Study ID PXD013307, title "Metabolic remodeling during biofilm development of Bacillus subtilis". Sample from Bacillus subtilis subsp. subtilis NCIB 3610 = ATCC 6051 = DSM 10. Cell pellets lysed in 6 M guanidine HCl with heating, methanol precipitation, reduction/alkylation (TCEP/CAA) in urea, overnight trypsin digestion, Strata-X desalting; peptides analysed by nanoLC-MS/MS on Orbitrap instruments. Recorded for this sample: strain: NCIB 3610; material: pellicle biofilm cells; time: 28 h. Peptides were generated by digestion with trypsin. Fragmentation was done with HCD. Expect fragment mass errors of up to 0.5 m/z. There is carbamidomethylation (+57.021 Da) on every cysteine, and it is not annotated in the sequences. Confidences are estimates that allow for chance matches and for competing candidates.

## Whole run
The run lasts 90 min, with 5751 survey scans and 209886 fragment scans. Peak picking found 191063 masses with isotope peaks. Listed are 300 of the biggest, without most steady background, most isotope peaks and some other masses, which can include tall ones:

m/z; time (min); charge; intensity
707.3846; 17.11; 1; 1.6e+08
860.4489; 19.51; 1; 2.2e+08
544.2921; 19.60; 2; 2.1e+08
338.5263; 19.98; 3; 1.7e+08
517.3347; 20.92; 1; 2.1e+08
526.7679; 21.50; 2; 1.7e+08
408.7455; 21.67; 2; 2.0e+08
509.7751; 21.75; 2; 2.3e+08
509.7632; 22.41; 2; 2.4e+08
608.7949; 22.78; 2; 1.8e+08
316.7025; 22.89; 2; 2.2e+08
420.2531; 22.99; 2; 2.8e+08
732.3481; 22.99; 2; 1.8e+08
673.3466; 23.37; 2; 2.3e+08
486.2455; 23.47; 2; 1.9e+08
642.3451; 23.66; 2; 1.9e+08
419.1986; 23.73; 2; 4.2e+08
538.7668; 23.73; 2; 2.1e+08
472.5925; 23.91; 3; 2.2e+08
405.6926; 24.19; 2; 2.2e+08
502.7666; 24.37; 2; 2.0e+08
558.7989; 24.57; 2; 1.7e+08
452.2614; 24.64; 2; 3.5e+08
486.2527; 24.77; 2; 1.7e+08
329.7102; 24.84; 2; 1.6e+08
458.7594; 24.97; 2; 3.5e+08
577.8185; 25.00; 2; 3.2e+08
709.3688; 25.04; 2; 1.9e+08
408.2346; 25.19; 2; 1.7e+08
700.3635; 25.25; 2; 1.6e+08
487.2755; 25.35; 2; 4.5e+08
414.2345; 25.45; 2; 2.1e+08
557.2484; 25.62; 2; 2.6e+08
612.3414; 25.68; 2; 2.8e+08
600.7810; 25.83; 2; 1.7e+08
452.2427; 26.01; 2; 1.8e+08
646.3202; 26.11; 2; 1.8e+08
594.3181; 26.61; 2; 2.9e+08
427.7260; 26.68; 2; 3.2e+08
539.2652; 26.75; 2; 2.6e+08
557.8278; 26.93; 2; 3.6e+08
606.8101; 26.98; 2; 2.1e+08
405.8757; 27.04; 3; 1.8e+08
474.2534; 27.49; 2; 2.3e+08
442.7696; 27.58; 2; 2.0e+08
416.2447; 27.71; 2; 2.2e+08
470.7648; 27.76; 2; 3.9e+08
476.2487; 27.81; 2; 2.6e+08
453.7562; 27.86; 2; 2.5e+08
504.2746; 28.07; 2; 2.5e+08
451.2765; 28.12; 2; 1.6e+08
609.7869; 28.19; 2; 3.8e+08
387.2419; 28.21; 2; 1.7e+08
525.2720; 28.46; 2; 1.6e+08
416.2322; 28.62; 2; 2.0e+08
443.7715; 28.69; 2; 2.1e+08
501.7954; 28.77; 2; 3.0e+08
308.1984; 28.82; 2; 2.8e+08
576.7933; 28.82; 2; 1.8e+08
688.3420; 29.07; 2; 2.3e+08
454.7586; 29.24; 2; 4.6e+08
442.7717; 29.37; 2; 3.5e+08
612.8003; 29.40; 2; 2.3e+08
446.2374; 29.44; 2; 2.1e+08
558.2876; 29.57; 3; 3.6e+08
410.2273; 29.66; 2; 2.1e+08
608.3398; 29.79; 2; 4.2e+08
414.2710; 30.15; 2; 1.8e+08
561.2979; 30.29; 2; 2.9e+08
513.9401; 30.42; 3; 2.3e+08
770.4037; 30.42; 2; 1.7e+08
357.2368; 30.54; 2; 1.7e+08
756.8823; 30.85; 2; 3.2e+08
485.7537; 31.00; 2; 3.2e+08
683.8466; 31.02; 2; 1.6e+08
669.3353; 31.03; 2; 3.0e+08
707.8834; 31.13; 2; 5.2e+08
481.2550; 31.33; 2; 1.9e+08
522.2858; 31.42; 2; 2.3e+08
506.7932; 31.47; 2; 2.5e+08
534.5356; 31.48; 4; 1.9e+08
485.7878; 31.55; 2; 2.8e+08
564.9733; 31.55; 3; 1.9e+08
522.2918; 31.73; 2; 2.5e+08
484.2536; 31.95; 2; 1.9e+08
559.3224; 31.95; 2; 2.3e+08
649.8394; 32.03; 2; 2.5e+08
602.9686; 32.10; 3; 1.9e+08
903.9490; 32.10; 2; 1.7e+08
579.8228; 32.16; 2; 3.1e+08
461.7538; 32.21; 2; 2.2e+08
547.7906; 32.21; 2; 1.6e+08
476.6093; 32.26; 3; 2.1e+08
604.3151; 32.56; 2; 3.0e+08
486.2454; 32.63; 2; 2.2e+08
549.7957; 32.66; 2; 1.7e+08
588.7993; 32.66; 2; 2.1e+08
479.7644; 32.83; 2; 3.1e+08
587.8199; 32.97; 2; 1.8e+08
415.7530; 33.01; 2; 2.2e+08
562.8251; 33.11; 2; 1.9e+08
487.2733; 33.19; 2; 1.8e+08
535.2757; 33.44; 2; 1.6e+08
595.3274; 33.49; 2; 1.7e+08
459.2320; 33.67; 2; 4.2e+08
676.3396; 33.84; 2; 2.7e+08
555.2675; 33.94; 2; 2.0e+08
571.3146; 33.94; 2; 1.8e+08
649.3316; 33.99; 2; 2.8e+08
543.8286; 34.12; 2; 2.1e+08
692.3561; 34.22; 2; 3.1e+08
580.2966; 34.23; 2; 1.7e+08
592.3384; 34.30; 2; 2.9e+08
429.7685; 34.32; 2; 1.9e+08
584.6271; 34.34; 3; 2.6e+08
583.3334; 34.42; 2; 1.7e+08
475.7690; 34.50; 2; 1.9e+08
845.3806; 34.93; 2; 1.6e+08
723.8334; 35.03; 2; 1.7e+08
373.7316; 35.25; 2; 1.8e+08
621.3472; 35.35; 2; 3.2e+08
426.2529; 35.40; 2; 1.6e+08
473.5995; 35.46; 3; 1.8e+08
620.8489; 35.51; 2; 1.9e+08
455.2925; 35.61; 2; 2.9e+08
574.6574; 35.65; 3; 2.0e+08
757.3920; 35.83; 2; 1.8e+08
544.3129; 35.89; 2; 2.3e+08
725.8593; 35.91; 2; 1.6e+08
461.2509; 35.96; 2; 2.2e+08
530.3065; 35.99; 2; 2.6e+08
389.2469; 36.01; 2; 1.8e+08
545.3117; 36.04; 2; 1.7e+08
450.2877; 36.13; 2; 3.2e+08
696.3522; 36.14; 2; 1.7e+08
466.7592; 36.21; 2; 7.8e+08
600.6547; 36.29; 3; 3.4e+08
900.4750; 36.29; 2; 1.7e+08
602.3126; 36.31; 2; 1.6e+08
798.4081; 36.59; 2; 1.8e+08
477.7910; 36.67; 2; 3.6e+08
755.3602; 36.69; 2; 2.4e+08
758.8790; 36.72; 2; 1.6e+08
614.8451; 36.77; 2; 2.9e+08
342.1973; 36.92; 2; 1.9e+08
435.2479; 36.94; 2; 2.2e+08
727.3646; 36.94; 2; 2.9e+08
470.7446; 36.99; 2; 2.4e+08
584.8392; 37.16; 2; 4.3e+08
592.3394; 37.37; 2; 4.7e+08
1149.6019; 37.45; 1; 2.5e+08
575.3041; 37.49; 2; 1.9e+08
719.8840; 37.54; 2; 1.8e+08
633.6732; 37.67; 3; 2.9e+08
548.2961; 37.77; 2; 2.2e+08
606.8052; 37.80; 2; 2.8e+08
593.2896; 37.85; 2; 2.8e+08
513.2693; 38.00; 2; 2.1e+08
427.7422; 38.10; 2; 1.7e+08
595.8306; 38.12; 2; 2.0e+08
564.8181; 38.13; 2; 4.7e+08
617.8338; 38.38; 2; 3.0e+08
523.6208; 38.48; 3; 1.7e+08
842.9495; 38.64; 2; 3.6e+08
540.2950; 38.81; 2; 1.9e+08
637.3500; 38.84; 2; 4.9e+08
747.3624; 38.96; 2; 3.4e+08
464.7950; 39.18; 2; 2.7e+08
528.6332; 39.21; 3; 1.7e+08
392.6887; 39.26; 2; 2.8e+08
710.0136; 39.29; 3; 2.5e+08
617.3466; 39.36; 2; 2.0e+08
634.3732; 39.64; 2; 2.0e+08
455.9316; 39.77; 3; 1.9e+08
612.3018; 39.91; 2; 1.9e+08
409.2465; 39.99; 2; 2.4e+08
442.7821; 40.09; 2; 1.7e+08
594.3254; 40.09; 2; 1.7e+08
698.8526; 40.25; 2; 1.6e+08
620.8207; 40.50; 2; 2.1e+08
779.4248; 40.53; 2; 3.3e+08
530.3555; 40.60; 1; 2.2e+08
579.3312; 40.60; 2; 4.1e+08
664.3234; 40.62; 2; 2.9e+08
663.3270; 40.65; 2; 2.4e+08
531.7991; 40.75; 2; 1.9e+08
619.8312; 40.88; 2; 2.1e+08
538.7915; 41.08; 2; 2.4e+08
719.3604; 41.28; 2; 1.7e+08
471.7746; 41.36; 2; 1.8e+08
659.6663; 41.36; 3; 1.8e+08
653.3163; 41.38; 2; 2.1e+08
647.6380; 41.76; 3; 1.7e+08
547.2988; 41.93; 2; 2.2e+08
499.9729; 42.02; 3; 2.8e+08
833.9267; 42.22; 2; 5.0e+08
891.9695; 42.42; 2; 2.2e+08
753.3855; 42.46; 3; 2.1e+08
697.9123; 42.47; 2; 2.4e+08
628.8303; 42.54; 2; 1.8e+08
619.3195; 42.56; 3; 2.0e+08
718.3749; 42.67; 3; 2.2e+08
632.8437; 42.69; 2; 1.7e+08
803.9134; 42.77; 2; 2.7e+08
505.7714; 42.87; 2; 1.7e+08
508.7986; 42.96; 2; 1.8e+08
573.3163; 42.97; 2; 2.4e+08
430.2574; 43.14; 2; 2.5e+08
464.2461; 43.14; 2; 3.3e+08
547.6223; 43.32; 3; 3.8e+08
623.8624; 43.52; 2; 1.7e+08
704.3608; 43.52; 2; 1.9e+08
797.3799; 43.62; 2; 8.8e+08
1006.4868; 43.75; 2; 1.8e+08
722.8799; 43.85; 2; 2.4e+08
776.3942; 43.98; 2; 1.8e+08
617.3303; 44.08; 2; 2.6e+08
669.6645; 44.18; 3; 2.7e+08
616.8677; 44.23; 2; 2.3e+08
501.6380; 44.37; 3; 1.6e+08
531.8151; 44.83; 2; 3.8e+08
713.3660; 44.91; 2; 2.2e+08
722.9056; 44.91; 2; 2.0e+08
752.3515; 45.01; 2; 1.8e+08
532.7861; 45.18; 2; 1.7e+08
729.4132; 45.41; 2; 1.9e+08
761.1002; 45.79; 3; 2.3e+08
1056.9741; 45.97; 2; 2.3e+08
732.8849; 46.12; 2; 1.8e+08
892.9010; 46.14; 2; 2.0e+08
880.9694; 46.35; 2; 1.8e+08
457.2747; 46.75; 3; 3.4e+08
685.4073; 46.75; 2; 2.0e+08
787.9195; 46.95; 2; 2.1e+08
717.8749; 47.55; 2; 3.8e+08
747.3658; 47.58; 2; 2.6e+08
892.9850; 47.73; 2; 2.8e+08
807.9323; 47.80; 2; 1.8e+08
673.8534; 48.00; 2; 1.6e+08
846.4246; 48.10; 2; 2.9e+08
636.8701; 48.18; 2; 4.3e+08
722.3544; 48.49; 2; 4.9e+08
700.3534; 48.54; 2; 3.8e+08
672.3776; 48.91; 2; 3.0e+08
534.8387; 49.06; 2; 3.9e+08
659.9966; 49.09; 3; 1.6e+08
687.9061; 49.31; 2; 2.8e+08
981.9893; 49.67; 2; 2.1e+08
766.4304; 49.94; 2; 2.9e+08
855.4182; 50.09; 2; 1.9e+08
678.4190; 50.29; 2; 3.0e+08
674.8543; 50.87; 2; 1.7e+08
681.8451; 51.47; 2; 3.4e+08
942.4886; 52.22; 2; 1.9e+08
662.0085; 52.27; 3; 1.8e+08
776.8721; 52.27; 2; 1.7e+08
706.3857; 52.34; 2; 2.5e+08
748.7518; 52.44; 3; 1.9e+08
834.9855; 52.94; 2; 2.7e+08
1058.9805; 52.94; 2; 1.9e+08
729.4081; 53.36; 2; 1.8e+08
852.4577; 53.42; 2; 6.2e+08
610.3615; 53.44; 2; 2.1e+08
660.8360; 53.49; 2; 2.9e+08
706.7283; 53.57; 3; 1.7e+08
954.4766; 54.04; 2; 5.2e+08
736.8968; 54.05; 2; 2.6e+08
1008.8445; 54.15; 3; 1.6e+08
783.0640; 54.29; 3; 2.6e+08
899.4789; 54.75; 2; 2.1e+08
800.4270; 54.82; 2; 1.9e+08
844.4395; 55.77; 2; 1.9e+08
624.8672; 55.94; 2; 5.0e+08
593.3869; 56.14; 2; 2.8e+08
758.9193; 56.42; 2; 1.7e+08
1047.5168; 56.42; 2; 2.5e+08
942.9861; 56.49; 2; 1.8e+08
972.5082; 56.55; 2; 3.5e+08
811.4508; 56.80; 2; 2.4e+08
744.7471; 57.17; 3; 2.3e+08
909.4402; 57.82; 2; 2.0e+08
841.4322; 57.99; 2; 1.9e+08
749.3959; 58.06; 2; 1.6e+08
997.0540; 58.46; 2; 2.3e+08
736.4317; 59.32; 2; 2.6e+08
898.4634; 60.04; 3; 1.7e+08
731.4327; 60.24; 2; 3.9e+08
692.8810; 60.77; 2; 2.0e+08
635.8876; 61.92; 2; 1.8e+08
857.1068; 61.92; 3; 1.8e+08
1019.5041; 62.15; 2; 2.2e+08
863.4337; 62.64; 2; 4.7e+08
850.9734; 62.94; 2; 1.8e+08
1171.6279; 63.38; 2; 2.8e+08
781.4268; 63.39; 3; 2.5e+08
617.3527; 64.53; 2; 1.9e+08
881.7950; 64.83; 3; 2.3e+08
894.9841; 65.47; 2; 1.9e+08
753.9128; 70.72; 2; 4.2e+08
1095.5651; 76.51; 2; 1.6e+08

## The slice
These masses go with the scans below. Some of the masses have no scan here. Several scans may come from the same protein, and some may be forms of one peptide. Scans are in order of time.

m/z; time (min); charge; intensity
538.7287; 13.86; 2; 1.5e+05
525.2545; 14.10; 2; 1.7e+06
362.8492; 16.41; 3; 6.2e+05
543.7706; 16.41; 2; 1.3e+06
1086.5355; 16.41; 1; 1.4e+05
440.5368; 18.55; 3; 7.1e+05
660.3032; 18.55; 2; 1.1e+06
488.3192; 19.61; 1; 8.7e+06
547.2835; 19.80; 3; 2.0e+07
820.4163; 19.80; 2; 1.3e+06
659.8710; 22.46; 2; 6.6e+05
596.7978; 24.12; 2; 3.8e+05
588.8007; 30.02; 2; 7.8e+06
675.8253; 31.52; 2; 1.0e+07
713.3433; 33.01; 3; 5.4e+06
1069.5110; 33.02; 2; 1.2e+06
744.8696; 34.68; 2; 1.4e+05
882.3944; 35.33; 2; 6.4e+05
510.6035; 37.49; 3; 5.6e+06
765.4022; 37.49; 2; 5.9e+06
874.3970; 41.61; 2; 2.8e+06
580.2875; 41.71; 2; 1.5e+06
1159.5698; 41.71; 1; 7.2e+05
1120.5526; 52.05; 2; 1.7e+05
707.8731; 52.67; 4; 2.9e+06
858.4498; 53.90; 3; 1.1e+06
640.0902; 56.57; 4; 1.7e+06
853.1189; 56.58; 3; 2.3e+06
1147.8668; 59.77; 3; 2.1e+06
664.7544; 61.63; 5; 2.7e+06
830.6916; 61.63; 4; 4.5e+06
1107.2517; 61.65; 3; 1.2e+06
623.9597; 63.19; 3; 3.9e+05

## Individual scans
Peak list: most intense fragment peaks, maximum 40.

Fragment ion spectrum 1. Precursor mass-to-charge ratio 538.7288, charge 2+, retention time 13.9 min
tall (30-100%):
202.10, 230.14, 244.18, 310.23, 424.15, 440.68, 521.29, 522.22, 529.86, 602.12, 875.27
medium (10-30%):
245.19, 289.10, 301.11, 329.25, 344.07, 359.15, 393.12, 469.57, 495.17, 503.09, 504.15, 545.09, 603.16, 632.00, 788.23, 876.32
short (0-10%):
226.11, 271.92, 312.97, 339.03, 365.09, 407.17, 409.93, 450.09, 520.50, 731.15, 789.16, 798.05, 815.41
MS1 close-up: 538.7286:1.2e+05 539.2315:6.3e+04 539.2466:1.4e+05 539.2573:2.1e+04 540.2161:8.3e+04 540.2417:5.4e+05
Best hit: SNSGEGGEDPK (99%)
From: Glutamate synthase [NADPH] large chain (gltA, P39812)
Annotation: 244.18 (y2) | 529.86 (precursor-H2O++) | 202.10 (b2) | 875.27 (y9) | 602.12 (y6) | 545.09 (y5) | 876.32 (y9 isotope) | 788.23 (y8) | 504.15 (a6) | 603.16 (y6 isotope) | 495.17 (y10++) | 359.15 (y3) | 289.10 (b3) | 789.16 (y8 isotope) | 226.11 (y2-H2O) | 731.15 (y7) | 271.92 (b3-NH3)

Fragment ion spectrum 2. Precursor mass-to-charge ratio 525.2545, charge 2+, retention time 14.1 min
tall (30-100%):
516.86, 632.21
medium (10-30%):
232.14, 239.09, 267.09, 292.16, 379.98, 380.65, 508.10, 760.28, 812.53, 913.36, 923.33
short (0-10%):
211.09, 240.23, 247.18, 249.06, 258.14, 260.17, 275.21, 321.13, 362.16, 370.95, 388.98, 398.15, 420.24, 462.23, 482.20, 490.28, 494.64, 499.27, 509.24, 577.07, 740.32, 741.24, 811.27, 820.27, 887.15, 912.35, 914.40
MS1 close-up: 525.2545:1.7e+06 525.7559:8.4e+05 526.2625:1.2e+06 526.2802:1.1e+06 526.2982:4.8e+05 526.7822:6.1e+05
Best hit: HTAYTNSQK (99%)
From: Glutamate synthase [NADPH] large chain (gltA, P39812)
Annotation: 239.09 (b2) | 292.16 (b3-H2O) | 370.95 (y6++) | 362.16 (y3) | 811.27 (y7) | 258.14 (y2-NH3) | 275.21 (y2) | 211.09 (a2) | 740.32 (y6) | 912.35 (y8)

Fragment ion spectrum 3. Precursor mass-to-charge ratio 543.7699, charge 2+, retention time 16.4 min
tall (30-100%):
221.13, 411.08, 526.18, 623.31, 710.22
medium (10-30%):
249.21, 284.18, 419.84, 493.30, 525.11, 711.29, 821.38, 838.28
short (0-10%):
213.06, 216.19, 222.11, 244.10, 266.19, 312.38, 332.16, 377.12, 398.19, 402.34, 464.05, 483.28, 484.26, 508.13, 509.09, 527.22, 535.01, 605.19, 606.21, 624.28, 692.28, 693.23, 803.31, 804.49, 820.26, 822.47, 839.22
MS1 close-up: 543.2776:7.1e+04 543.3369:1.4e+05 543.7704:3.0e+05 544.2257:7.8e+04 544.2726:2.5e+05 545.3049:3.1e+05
Best hit: TFQSPQNHK (99%)
From: Glutamate synthase [NADPH] large chain (gltA, P39812)
Annotation: 221.13 (a2) | 710.22 (y6) | 526.18 (y4) | 623.31 (y5) | 821.38 (y7-NH3) | 249.21 (b2) | 838.28 (y7) | 284.18 (y2) | 711.29 (y6 isotope) | 419.84 (y7++) | 493.30 (y8++) | 624.28 (y5 isotope) | 693.23 (y6-NH3) | 398.19 (y3) | 535.01 (precursor-H2O++) | 266.19 (y2-H2O) | 839.22 (y7 isotope) | 377.12 (b3) | 527.22 (y4 isotope) | 606.21 (y5-NH3) | 692.28 (y6-H2O) | 822.47 (y7-NH3 isotope) | 803.31 (b7) | 312.38 (y5++) | 464.05 (b4)

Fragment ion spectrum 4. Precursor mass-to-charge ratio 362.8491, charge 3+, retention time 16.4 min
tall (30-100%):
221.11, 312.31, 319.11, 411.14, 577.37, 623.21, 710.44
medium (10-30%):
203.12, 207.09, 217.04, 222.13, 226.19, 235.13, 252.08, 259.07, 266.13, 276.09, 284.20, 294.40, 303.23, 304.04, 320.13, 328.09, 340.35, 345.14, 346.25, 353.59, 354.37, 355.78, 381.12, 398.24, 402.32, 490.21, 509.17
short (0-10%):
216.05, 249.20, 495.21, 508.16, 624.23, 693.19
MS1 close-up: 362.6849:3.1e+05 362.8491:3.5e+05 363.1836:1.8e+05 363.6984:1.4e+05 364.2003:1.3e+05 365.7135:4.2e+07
Same neutral mass as scan 3, at another charge and at about the same time. Recurring here: scan 3's b2, y2, y3, y5, y5++ and y6.
Best hit: TFQSPQNHK (99%)
From: Glutamate synthase [NADPH] large chain (gltA, P39812)
Annotation: 221.11 (a2) | 312.31 (y5++) | 623.21 (y5) | 710.44 (y6) | 345.14 (b6++) | 402.32 (b7++) | 284.20 (y2) | 355.78 (y6++) | 398.24 (y3) | 624.23 (y5 isotope) | 249.20 (b2)

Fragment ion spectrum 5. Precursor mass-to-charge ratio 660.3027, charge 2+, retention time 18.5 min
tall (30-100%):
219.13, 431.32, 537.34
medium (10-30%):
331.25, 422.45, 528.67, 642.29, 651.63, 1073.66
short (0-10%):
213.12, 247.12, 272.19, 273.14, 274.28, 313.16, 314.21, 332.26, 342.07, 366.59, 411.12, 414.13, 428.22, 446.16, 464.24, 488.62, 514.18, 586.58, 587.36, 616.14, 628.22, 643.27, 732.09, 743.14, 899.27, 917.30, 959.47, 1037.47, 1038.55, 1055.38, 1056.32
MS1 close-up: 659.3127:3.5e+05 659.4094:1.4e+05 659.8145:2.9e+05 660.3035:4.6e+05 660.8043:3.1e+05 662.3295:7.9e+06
Best hit: FVPDENGDDRR (99%)
From: Glutamate synthase [NADPH] large chain (gltA, P39812)
Annotation: 537.34 (y9++) | 431.32 (y7++) | 219.13 (a2) | 331.25 (y2) | 528.67 (y9-H2O++ or y9-NH3++) | 651.63 (precursor-H2O++) | 1073.66 (y9) | 422.45 (y7-H2O++) | 446.16 (y3) | 1056.32 (y9-NH3) | 366.59 (y6++) | 247.12 (b2) | 313.16 (y2-H2O) | 428.22 (y3-H2O) | 1055.38 (y9-H2O) | 488.62 (y8++) | 959.47 (y8-NH3)

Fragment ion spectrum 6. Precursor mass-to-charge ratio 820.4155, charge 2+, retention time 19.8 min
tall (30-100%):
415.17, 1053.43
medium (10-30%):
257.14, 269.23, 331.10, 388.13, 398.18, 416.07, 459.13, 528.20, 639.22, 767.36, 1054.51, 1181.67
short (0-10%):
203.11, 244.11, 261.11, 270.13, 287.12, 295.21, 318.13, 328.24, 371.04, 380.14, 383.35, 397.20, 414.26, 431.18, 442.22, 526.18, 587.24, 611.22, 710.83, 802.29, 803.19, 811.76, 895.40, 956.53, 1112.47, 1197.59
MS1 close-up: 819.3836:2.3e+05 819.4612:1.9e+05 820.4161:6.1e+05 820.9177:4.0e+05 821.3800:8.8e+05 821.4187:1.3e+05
Best hit: MAQGAKPGEGGQLPGNK (99%)
From: Glutamate synthase [NADPH] large chain (gltA, P39812)
Annotation: 415.17 (y4) | 1053.43 (y11) | 639.22 (y6-NH3) | 331.10 (b3) | 398.18 (y4-NH3) | 459.13 (b5) | 1054.51 (y11 isotope) | 416.07 (y4 isotope) | 388.13 (b4) | 528.20 (y5) | 1181.67 (y12) | 261.11 (y2) | 397.20 (y4-H2O) | 371.04 (b4-NH3) | 1112.47 (b12) | 431.18 (a5) | 587.24 (b6) | 1197.59 (a13) | 442.22 (b5-NH3) | 203.11 (b2) | 318.13 (y3) | 244.11 (y2-NH3) | 956.53 (y10)

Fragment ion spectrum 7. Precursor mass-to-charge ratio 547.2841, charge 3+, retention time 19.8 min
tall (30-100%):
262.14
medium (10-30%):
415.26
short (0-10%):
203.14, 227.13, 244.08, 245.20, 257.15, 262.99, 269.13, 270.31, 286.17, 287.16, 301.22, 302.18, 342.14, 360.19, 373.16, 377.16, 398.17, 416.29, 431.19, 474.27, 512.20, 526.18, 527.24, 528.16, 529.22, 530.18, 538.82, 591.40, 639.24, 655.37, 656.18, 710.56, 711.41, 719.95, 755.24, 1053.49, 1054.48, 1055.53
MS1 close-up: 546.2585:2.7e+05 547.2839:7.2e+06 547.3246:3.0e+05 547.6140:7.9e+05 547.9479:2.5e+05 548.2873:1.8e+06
The same neutral mass as scan 6, in a different charge state and at about the same time. Recurring here: that scan's b2, y4, y5 and y11.
Best hit: MAQGAKPGEGGQLPGNK (90%)
From: Glutamate synthase [NADPH] large chain (gltA, P39812)
Annotation: 415.26 (y4) | 755.24 (y16++) | 1053.49 (y11) | 360.19 (a4) | 655.37 (y14++) | 301.22 (y3-NH3) | 1054.48 (y11 isotope) | 710.56 (y15-H2O++) | 203.14 (b2) | 416.29 (y4 isotope) | 528.16 (y5)

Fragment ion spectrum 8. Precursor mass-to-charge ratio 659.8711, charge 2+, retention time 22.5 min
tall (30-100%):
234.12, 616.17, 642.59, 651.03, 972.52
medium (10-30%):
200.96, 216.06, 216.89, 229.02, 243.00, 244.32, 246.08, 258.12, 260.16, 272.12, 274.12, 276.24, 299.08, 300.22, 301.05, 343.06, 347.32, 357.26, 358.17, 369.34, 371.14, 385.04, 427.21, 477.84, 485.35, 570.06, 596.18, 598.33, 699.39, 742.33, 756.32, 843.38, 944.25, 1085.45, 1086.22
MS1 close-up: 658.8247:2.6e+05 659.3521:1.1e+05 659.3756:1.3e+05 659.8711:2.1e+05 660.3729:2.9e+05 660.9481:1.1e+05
Best hit: RVAGTITGSEISK (99%)
From: Glutamate synthase [NADPH] large chain (gltA, P39812)
Annotation: 972.52 (b10) | 651.03 (precursor-H2O++) | 234.12 (y2) | 347.32 (y3) | 843.38 (b9) | 598.33 (b6) | 699.39 (b7) | 756.32 (b8) | 216.06 (y2-H2O) | 1085.45 (b11) | 485.35 (b5)

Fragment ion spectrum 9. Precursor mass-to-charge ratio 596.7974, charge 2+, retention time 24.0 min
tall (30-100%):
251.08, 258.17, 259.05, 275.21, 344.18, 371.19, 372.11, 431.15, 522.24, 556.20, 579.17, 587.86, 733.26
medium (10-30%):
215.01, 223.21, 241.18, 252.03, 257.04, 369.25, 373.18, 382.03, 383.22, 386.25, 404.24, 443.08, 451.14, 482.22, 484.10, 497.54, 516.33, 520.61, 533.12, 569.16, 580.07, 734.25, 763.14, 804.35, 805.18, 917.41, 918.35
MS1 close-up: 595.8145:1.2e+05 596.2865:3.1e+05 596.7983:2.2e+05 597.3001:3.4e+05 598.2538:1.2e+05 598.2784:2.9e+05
Best hit: QM[Oxidation]LASIEEQK (99%)
From: Glutamate synthase [NADPH] large chain (gltA, P39812)
Annotation: 259.05 (b2-NH3) | 587.86 (precursor-H2O++) | 371.19 (b3-H2O) | 733.26 (y6) | 275.21 (y2) | 533.12 (y4) | 443.08 (b4-NH3) | 804.35 (y7) | 917.41 (y8) | 734.25 (y6 isotope) | 257.04 (y2-H2O) | 404.24 (y3)

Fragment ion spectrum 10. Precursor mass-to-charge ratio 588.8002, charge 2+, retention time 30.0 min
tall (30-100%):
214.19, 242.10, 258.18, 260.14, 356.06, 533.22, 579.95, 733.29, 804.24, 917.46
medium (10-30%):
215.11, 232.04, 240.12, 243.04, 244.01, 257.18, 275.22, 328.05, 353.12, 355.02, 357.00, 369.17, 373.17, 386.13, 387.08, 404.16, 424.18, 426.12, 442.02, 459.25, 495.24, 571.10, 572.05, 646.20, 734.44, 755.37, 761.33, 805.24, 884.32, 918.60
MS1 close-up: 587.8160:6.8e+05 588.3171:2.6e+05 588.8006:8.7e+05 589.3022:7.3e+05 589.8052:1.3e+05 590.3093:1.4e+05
Compared with scan 9, this peptide measures about 15.99 Da lighter. Shared peaks include scan 9's y2, y3, y4, y6, y7 and y8.
Best hit: QMLASIEEQK (99%)
From: Glutamate synthase [NADPH] large chain (gltA, P39812)
Annotation: 579.95 (precursor-H2O++) | 733.29 (y6) | 804.24 (y7) | 356.06 (b3-NH3) | 917.46 (y8) | 242.10 (b2-H2O) | 533.22 (y4) | 260.14 (b2) | 734.44 (y6 isotope) | 646.20 (y5) | 232.04 (a2) | 257.18 (y2-H2O) | 805.24 (y7 isotope) | 275.22 (y2) | 373.17 (b3) | 386.13 (y3-H2O) | 355.02 (b3-H2O) | 755.37 (b7-H2O) | 918.60 (y8 isotope) | 404.16 (y3) | 884.32 (b8-H2O) | 357.00 (b3-NH3 isotope) | 459.25 (y8++) | 426.12 (b4-H2O)

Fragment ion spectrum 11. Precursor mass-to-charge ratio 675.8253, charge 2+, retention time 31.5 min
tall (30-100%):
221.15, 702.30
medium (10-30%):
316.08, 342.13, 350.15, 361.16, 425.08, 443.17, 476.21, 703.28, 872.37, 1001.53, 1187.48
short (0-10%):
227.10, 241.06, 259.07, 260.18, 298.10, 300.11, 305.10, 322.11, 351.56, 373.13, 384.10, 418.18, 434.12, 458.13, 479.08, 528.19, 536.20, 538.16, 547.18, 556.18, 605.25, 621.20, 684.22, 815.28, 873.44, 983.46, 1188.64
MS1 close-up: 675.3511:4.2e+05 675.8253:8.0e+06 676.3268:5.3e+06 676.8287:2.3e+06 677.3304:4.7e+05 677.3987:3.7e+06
Best hit: YGEEGLPEDTIK (99%)
From: Glutamate synthase [NADPH] large chain (gltA, P39812)
Annotation: 702.30 (y6) | 221.15 (b2) | 872.37 (y8) | 703.28 (y6 isotope) | 350.15 (b3) | 1001.53 (y9) | 476.21 (y4) | 361.16 (y3) | 1187.48 (y11) | 351.56 (y6++) | 1188.64 (y11 isotope) | 873.44 (y8 isotope) | 684.22 (y6-H2O) | 815.28 (y7) | 458.13 (y4-H2O) | 621.20 (a6) | 983.46 (y9-H2O) | 260.18 (y2) | 322.11 (a3) | 479.08 (b4) | 536.20 (b5) | 605.25 (y5)

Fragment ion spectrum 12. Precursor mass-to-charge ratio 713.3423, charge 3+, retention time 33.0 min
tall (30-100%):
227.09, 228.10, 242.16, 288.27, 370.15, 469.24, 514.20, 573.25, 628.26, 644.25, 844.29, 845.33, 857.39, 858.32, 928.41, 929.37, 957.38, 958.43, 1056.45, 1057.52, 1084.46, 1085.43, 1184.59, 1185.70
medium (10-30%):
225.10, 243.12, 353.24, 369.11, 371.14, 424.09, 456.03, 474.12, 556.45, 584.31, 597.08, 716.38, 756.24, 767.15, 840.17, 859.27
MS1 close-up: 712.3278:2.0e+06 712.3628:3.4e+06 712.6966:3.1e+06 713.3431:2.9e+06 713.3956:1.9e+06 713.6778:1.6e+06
Best hit: ACHLDTCPVGVATQNPELR (99%)
From: Glutamate synthase [NADPH] large chain (gltA, P39812)
Annotation: 858.32 (b7) | 514.20 (y4) | 857.39 (y7) | 1084.46 (y10) | 928.41 (y8) | 628.26 (y5) | 288.27 (y2) | 929.37 (y8 isotope) | 597.08 (b5) | 369.11 (b3) | 859.27 (b7 isotope) | 756.24 (y6 or b14++) | 840.17 (b7-H2O) | 556.45 (b10++)

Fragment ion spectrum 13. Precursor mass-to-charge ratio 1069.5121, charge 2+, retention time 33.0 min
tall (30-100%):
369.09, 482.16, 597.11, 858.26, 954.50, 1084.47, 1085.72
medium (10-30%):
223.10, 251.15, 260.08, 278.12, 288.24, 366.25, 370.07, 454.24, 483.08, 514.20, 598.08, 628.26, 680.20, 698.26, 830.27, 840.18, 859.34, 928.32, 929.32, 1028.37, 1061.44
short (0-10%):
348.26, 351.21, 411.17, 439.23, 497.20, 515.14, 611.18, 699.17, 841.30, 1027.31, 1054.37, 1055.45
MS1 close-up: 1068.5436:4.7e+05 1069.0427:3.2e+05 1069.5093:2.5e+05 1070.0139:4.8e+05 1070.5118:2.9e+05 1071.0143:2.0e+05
The same neutral mass as scan 12, in a different charge state and at about the same time. Recurring here: that scan's b3, b5, b7, y2, y4, y5, y8 and y10.
Best hit: ACHLDTCPVGVATQNPELR (99%)
From: Glutamate synthase [NADPH] large chain (gltA, P39812)
Annotation: 369.09 (b3) | 597.11 (b5) | 858.26 (b7) | 1084.47 (y10) | 482.16 (b4) | 514.20 (y4) | 370.07 (b3 isotope) | 928.32 (y8) | 288.24 (y2) | 698.26 (b6) | 859.34 (b7 isotope) | 840.18 (b7-H2O) | 628.26 (y5) | 454.24 (a4) | 598.08 (b5 isotope) | 830.27 (a7) | 680.20 (b6-H2O) | 515.14 (y4 isotope) | 841.30 (b7-H2O isotope) | 611.18 (y5-NH3) | 351.21 (b3-H2O) | 497.20 (y4-NH3) | 699.17 (b6 isotope) | 1054.37 (b9)

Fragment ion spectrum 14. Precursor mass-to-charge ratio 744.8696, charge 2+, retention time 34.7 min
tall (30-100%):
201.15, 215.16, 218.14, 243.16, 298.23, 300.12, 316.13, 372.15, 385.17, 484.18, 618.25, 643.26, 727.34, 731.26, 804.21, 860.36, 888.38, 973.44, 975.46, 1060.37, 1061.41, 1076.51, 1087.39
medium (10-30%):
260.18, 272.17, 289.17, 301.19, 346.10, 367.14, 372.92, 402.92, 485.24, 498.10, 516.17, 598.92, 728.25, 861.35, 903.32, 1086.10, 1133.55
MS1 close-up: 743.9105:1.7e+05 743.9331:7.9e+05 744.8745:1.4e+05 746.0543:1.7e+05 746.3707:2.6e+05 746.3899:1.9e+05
Best hit: EADISIEINNTNR (85%); else EAEVSIEINNTNR (10%)
From: Glutamate synthase [NADPH] large chain (gltA, P39812)
Annotation, assuming the first: 1060.37 (y9) | 316.13 (b3) | 860.36 (y7) | 731.26 (y6) | 201.15 (b2) | 1061.41 (y9 isotope) | 973.44 (y8) | 618.25 (y5) | 498.10 (b5-H2O) | 861.35 (y7 isotope) | 516.17 (b5) | 272.17 (y2-NH3) | 289.17 (y2)

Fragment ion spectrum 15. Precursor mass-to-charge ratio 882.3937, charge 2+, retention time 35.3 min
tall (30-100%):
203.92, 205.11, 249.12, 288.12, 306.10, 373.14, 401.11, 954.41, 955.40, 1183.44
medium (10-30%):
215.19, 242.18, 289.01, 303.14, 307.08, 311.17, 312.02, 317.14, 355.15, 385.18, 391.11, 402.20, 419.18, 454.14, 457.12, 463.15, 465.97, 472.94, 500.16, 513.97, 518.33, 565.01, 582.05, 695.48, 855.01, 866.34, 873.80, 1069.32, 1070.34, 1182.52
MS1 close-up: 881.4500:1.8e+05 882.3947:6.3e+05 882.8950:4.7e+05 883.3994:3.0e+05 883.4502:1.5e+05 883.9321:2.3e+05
Best hit: GM[Oxidation]TLYLDGDSNDYVGK (99%)
From: Glutamate synthase [NADPH] large chain (gltA, P39812)
Annotation: 288.12 (b3-H2O) | 306.10 (b3) | 205.11 (b2) | 203.92 (y2) | 1183.44 (b11) | 401.11 (b4-H2O) | 954.41 (y9) | 1182.52 (y11) | 695.48 (y6 or b6) | 303.14 (y3) | 419.18 (b4) | 1069.32 (y10 or b10) | 391.11 (a4) | 582.05 (b5) | 402.20 (b4-H2O isotope)

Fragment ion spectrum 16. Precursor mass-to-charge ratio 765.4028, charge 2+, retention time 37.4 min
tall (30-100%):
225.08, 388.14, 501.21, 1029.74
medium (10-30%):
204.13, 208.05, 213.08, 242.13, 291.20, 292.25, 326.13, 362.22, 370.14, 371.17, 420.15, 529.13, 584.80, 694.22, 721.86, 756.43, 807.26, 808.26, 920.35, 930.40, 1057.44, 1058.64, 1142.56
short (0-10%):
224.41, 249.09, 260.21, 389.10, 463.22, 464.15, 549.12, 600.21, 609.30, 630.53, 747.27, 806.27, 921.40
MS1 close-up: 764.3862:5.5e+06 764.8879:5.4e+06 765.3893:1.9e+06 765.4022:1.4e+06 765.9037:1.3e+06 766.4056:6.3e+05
Best hit: SHYLVNADELQIK (99%)
From: Glutamate synthase [NADPH] large chain (gltA, P39812)
Annotation: 225.08 (b2) | 388.14 (b3 or y3) | 501.21 (b4 or y4) | 1029.74 (y9) | 756.43 (precursor-H2O++) | 1142.56 (b10 or y10) | 930.40 (y8) | 370.14 (b3-H2O or y3-H2O) | 242.13 (y2-H2O) | 721.86 (y12++) | 600.21 (b5) | 630.53 (y5) | 260.21 (y2)

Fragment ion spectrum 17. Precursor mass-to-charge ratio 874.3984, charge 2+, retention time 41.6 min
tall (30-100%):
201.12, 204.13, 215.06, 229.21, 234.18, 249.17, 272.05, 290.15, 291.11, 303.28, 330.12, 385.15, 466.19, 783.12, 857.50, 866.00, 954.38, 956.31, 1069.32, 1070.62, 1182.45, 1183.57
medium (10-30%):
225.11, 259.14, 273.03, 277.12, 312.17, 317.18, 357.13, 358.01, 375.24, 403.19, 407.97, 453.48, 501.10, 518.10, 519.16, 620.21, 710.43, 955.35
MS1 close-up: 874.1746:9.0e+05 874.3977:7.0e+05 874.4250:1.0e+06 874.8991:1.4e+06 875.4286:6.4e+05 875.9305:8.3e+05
Compared with scan 15, the neutral mass is about 15.99 Da lighter. The peaks in common include scan 15's y2, y3, y9 and y11. Moved by the same mass: scan 15's b3 to 290.15, b4 to 403.19.
Best hit: GMTLYLDGDSNDYVGK (99%)
From: Glutamate synthase [NADPH] large chain (gltA, P39812)
Annotation: 290.15 (b3) | 272.05 (b3-H2O) | 385.15 (b4-H2O) | 1069.32 (y10) | 204.13 (y2) | 303.28 (y3) | 466.19 (y4) | 1182.45 (y11) | 954.38 (y9) | 375.24 (a4) | 403.19 (b4)

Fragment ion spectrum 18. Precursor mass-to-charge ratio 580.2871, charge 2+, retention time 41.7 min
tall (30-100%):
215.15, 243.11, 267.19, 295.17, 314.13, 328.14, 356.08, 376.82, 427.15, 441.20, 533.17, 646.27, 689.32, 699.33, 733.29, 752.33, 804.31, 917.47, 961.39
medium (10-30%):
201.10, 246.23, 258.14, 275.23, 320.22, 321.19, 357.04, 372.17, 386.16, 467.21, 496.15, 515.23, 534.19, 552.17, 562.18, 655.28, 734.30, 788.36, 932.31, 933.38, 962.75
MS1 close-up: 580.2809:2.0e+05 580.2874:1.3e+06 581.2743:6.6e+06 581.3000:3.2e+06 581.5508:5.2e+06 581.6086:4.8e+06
Against scan 10, the neutral mass is about 17.03 Da lighter. Shared peaks include that scan's y2, y4, y5, y6, y7 and y8. Shifted by that mass: that scan's b2 to 243.11, b3 to 356.08.
Best hit: [Gln->pyro-Glu]-QMLASIEEQK (99%)
From: Glutamate synthase [NADPH] large chain (gltA, P39812)
Annotation: 733.29 (y6) | 356.08 (b3) | 804.31 (y7) | 243.11 (b2) | 427.15 (b4) | 533.17 (y4) | 215.15 (a2) | 646.27 (y5) | 328.14 (a3) | 917.47 (y8) | 734.30 (y6 isotope) | 258.14 (y2-NH3) | 275.23 (y2) | 357.04 (b3 isotope) | 386.16 (y3-H2O) | 515.23 (y4-H2O) | 496.15 (b5-H2O) | 534.19 (y4 isotope)

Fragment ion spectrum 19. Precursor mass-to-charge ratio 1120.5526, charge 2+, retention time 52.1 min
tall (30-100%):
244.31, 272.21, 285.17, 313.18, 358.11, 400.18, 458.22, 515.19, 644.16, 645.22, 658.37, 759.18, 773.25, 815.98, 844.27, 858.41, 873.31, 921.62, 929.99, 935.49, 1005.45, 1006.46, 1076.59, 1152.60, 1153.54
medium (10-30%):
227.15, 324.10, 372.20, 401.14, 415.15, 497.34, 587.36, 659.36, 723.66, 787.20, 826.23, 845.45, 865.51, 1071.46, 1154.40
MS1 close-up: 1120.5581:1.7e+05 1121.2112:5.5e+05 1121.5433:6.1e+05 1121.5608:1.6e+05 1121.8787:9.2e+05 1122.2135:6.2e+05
Best hit: AAGLSDEEAIMFAFEANTKPK (99%)
From: Glutamate synthase [NADPH] large chain (gltA, P39812)
Annotation: 1005.45 (y9) | 515.19 (b6) | 244.31 (y2) | 644.16 (b7) | 285.17 (a4) | 844.27 (b9) | 1006.46 (y9 isotope) | 658.37 (y6) | 1152.60 (y10) | 313.18 (b4) | 400.18 (b5) | 773.25 (b8) | 826.23 (b9-H2O) | 227.15 (y2-NH3) | 372.20 (y3) | 1071.46 (b11-NH3) | 787.20 (y7) | 845.45 (b9 isotope) | 497.34 (b6-H2O) | 587.36 (y5)

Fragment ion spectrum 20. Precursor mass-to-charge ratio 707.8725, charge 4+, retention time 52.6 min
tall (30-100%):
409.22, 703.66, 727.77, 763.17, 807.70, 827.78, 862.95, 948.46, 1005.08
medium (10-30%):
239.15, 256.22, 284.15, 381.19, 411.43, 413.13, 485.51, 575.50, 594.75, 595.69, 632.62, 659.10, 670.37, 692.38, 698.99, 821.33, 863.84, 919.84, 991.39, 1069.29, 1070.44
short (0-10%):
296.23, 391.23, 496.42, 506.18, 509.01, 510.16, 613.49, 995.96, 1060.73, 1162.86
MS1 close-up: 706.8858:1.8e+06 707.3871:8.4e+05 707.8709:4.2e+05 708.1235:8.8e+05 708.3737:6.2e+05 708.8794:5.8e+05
Best hit: HTGLPWELGLAEAHQTLMLNGLRDR (99%)
From: Glutamate synthase [NADPH] large chain (gltA, P39812)
Annotation: 948.46 (y17++) | 703.66 (precursor-H2O++++) | 827.78 (y14++) | 862.95 (y15++) | 807.70 (y21+++) | 409.22 (b4) | 763.17 (y13++) | 727.77 (y12++) | 659.10 (y11++) | 821.33 (b7) | 1069.29 (y19++) | 239.15 (b2) | 632.62 (y17+++) | 670.37 (y18+++) | 692.38 (b6) | 485.51 (y12+++) | 991.39 (b9) | 594.75 (y10++) | 381.19 (a4) | 411.43 (b7++) | 496.42 (b9++) | 509.01 (y13+++) | 506.18 (b5) | 296.23 (b3) | 391.23 (b4-H2O)

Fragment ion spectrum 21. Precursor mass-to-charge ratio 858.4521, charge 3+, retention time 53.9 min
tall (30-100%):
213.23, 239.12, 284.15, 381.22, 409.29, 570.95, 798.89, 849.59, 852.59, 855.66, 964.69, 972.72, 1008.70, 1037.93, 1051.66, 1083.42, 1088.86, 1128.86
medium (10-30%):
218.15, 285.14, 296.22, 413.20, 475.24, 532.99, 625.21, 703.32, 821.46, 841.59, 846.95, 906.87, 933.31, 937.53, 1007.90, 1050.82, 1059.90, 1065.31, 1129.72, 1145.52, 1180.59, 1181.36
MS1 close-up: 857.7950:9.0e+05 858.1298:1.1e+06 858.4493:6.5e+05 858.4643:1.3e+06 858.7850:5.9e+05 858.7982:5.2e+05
Against scan 20, this peptide measures about 255.13 Da lighter. The peaks in common include that scan's b2, b3, b4 and b7.
Best hit: HTGLPWELGLAEAHQTLM[Oxidation]LNGLR (60%); else anything else (40%)
From: Glutamate synthase [NADPH] large chain (gltA, P39812), if the peptide is right
Annotation: 852.59 (precursor-H2O+++) | 239.12 (b2) | 409.29 (b4) | 1083.42 (y19++) | 933.31 (y8 or y17-NH3++) | 821.46 (b7) | 296.22 (b3) | 1180.59 (y10-H2O)

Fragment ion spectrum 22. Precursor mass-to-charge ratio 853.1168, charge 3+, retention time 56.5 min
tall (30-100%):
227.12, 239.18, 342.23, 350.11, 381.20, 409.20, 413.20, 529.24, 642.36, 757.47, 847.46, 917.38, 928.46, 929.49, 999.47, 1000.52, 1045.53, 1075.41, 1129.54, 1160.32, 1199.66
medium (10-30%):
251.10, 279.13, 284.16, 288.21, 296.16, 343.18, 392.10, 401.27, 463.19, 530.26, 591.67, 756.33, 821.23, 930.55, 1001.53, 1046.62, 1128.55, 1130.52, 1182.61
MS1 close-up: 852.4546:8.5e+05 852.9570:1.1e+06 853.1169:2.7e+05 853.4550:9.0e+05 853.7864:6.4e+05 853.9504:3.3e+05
Relative to scan 20, the neutral mass is about 271.13 Da lighter. Shared peaks include scan 20's b2, b3 and b4.
Best hit: HTGLPWELGLAEAHQTLMLNGLR (90%)
From: Glutamate synthase [NADPH] large chain (gltA, P39812)
Annotation: 1075.41 (y19++) | 847.46 (precursor-H2O+++) | 239.18 (b2) | 409.20 (b4) | 928.46 (b17++) | 1045.53 (y9) | 917.38 (y8) | 1160.32 (y21++) | 1182.61 (y10) | 296.16 (b3) | 288.21 (y2) | 591.67 (y10++) | 1046.62 (y9 isotope) | 821.23 (b7 or b15++)

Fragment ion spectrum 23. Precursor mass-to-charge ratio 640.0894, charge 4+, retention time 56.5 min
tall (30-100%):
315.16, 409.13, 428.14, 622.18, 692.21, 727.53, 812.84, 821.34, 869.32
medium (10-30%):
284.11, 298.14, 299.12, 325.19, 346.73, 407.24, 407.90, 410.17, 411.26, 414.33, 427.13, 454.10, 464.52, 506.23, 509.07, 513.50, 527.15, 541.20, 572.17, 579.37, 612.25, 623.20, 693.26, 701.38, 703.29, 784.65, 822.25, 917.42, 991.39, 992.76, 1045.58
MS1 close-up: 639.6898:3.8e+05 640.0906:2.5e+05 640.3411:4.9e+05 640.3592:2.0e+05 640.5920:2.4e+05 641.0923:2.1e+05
The same neutral mass as scan 22, at another charge and at about the same time. Recurring here: scan 22's b4, y8 and y9.
Best hit: HTGLPWELGLAEAHQTLMLNGLR (99%)
From: Glutamate synthase [NADPH] large chain (gltA, P39812)
Annotation: 812.84 (y15++) | 409.13 (b4) | 869.32 (y16++) | 727.53 (y13++) | 821.34 (b7) | 692.21 (b6 or y12++) | 822.25 (b7 isotope) | 917.42 (y8) | 411.26 (b7++) | 991.39 (b9) | 1045.58 (y9) | 572.17 (y5) | 410.17 (b4 isotope) | 703.29 (y6) | 346.73 (b6++) | 579.37 (b11-H2O++) | 506.23 (b5)

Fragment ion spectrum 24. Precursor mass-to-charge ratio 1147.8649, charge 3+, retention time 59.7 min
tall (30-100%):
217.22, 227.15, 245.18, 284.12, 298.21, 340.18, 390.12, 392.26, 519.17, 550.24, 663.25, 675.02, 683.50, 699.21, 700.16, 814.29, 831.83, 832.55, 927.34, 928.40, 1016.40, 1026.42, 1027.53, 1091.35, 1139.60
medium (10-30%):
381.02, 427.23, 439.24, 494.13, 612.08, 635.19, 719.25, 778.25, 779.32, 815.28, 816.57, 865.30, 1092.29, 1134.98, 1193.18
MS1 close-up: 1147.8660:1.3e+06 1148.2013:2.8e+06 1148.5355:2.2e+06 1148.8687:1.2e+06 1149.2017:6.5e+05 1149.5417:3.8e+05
Best hit: not identified

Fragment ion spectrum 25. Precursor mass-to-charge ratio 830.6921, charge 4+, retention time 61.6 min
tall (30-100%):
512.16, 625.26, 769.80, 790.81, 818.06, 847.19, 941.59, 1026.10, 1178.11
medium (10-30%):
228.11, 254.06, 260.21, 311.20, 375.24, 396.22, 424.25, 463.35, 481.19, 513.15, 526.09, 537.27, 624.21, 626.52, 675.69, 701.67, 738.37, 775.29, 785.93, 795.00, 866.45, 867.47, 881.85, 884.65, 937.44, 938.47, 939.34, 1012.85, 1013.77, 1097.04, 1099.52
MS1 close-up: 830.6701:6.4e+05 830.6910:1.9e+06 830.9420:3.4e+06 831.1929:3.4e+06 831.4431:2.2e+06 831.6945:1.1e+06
Best hit: GSTPGVGLISPPPHHDIYSIEDLAQLIHDLK (90%)
From: Glutamate synthase [NADPH] large chain (gltA, P39812)
Annotation: 818.06 (y21+++) | 512.16 (y4) | 625.26 (y5) | 260.21 (y2) | 937.44 (y8) | 1013.77 (b20++) | 228.11 (b3-H2O) | 884.65 (y23+++) | 738.37 (y6) | 795.00 (b23+++) | 866.45 (y7) | 375.24 (y3) | 481.19 (b6-H2O) | 775.29 (b16++) | 513.15 (y4 isotope)

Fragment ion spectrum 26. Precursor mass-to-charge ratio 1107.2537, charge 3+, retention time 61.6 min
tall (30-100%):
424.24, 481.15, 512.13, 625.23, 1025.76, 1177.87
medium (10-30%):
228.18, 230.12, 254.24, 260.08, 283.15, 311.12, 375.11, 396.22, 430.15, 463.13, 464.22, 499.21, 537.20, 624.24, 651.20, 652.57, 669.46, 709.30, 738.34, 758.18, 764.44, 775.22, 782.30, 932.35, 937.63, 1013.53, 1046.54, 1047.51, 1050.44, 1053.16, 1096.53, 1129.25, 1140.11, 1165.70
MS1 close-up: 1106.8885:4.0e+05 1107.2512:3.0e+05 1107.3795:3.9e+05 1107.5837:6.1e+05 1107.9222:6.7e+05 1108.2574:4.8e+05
Same neutral mass as scan 25, in a different charge state and at about the same time. Recurring here: scan 25's b16++, b20++, y2, y3, y4, y5, y6 and y8.
Best hit: GSTPGVGLISPPPHHDIYSIEDLAQLIHDLK (99%)
From: Glutamate synthase [NADPH] large chain (gltA, P39812)
Annotation: 1025.76 (y28+++) | 1177.87 (y20++) | 512.13 (y4) | 625.23 (y5) | 481.15 (b6-H2O) | 937.63 (y8) | 1129.25 (y19++) | 1165.70 (y10) | 375.11 (y3) | 1050.44 (y9) | 764.44 (b9-H2O) | 1013.53 (b20++) | 651.20 (b8-H2O) | 738.34 (y6) | 782.30 (b9) | 775.22 (b16++) | 499.21 (b6) | 260.08 (y2)

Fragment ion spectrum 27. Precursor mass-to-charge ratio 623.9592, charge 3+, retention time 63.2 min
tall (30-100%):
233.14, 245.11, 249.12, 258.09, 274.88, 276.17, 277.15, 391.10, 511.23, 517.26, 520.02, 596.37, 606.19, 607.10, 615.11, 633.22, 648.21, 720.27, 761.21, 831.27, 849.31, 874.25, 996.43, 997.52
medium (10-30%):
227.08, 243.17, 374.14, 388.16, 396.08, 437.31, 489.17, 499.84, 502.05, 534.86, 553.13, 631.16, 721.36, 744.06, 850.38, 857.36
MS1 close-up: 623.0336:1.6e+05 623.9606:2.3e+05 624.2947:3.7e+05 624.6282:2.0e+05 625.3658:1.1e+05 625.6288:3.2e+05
Best hit: CNLEMILFESLEDEK (99%)
From: Glutamate synthase [NADPH] large chain (gltA, P39812)
Annotation: 720.27 (y6) | 996.43 (y8) | 648.21 (b5) | 849.31 (y7) | 517.26 (b4) | 761.21 (b6) | 520.02 (y4) | 391.10 (y3) | 511.23 (b8++) | 276.17 (y2) | 997.52 (y8 isotope) | 874.25 (b7) | 633.22 (y5) | 274.88 (b2) | 631.16 (b5-NH3) | 388.16 (b3) | 857.36 (b7-NH3) | 850.38 (y7 isotope) | 502.05 (y4-H2O or b8-H2O++) | 489.17 (a4) | 721.36 (y6 isotope) | 374.14 (y3-NH3)

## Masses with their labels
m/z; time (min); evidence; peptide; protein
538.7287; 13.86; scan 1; SNSGEGGEDPK; gltA
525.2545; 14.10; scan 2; HTAYTNSQK; gltA
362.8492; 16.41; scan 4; TFQSPQNHK; gltA
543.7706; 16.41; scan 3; TFQSPQNHK; gltA
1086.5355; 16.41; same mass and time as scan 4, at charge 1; TFQSPQNHK; gltA
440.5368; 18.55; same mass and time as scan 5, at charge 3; FVPDENGDDRR; gltA
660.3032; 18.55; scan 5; FVPDENGDDRR; gltA
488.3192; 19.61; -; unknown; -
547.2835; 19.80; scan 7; MAQGAKPGEGGQLPGNK; gltA
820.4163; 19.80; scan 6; MAQGAKPGEGGQLPGNK; gltA
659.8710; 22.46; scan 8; RVAGTITGSEISK; gltA
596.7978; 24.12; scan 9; QM[Oxidation]LASIEEQK; gltA
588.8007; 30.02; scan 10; QMLASIEEQK; gltA
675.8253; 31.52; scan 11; YGEEGLPEDTIK; gltA
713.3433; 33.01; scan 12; ACHLDTCPVGVATQNPELR; gltA
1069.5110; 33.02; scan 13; ACHLDTCPVGVATQNPELR; gltA
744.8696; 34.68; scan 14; EADISIEINNTNR; gltA
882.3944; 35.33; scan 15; GM[Oxidation]TLYLDGDSNDYVGK; gltA
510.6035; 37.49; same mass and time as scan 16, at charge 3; SHYLVNADELQIK; gltA
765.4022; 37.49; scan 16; SHYLVNADELQIK; gltA
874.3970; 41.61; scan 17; GMTLYLDGDSNDYVGK; gltA
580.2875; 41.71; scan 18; [Gln->pyro-Glu]-QMLASIEEQK; gltA
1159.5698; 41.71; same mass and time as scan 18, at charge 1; [Gln->pyro-Glu]-QMLASIEEQK; gltA
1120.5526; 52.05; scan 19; AAGLSDEEAIMFAFEANTKPK; gltA
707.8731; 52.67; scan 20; HTGLPWELGLAEAHQTLMLNGLRDR; gltA
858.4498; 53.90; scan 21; HTGLPWELGLAEAHQTLM[Oxidation]LNGLR (uncertain); gltA, if the peptide is right
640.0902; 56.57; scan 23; HTGLPWELGLAEAHQTLMLNGLR; gltA
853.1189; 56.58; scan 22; HTGLPWELGLAEAHQTLMLNGLR; gltA
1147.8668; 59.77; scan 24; unknown; -
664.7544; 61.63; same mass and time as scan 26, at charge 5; GSTPGVGLISPPPHHDIYSIEDLAQLIHDLK; gltA
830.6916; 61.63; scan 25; GSTPGVGLISPPPHHDIYSIEDLAQLIHDLK; gltA
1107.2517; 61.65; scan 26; GSTPGVGLISPPPHHDIYSIEDLAQLIHDLK; gltA
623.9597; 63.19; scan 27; CNLEMILFESLEDEK; gltA

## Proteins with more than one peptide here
- Scans 1, 2, 3, 4, 5, 6, 7, 8, 9, 10, 11, 12, 13, 14, 15, 16, 17, 18, 19, 20, 22, 23, 25, 26 and 27: 17 peptides of Glutamate synthase [NADPH] large chain (gltA, P39812). These scans cover residues 893-903, 905-915, 930-959, 969-999, 1051-1075, 1118-1136, 1208-1216, 1239-1263, 1265-1276, 1294-1309, 1417-1431, 1443-1451 and 1476-1506 of its 1520 residues. Scan 21 may belong here too.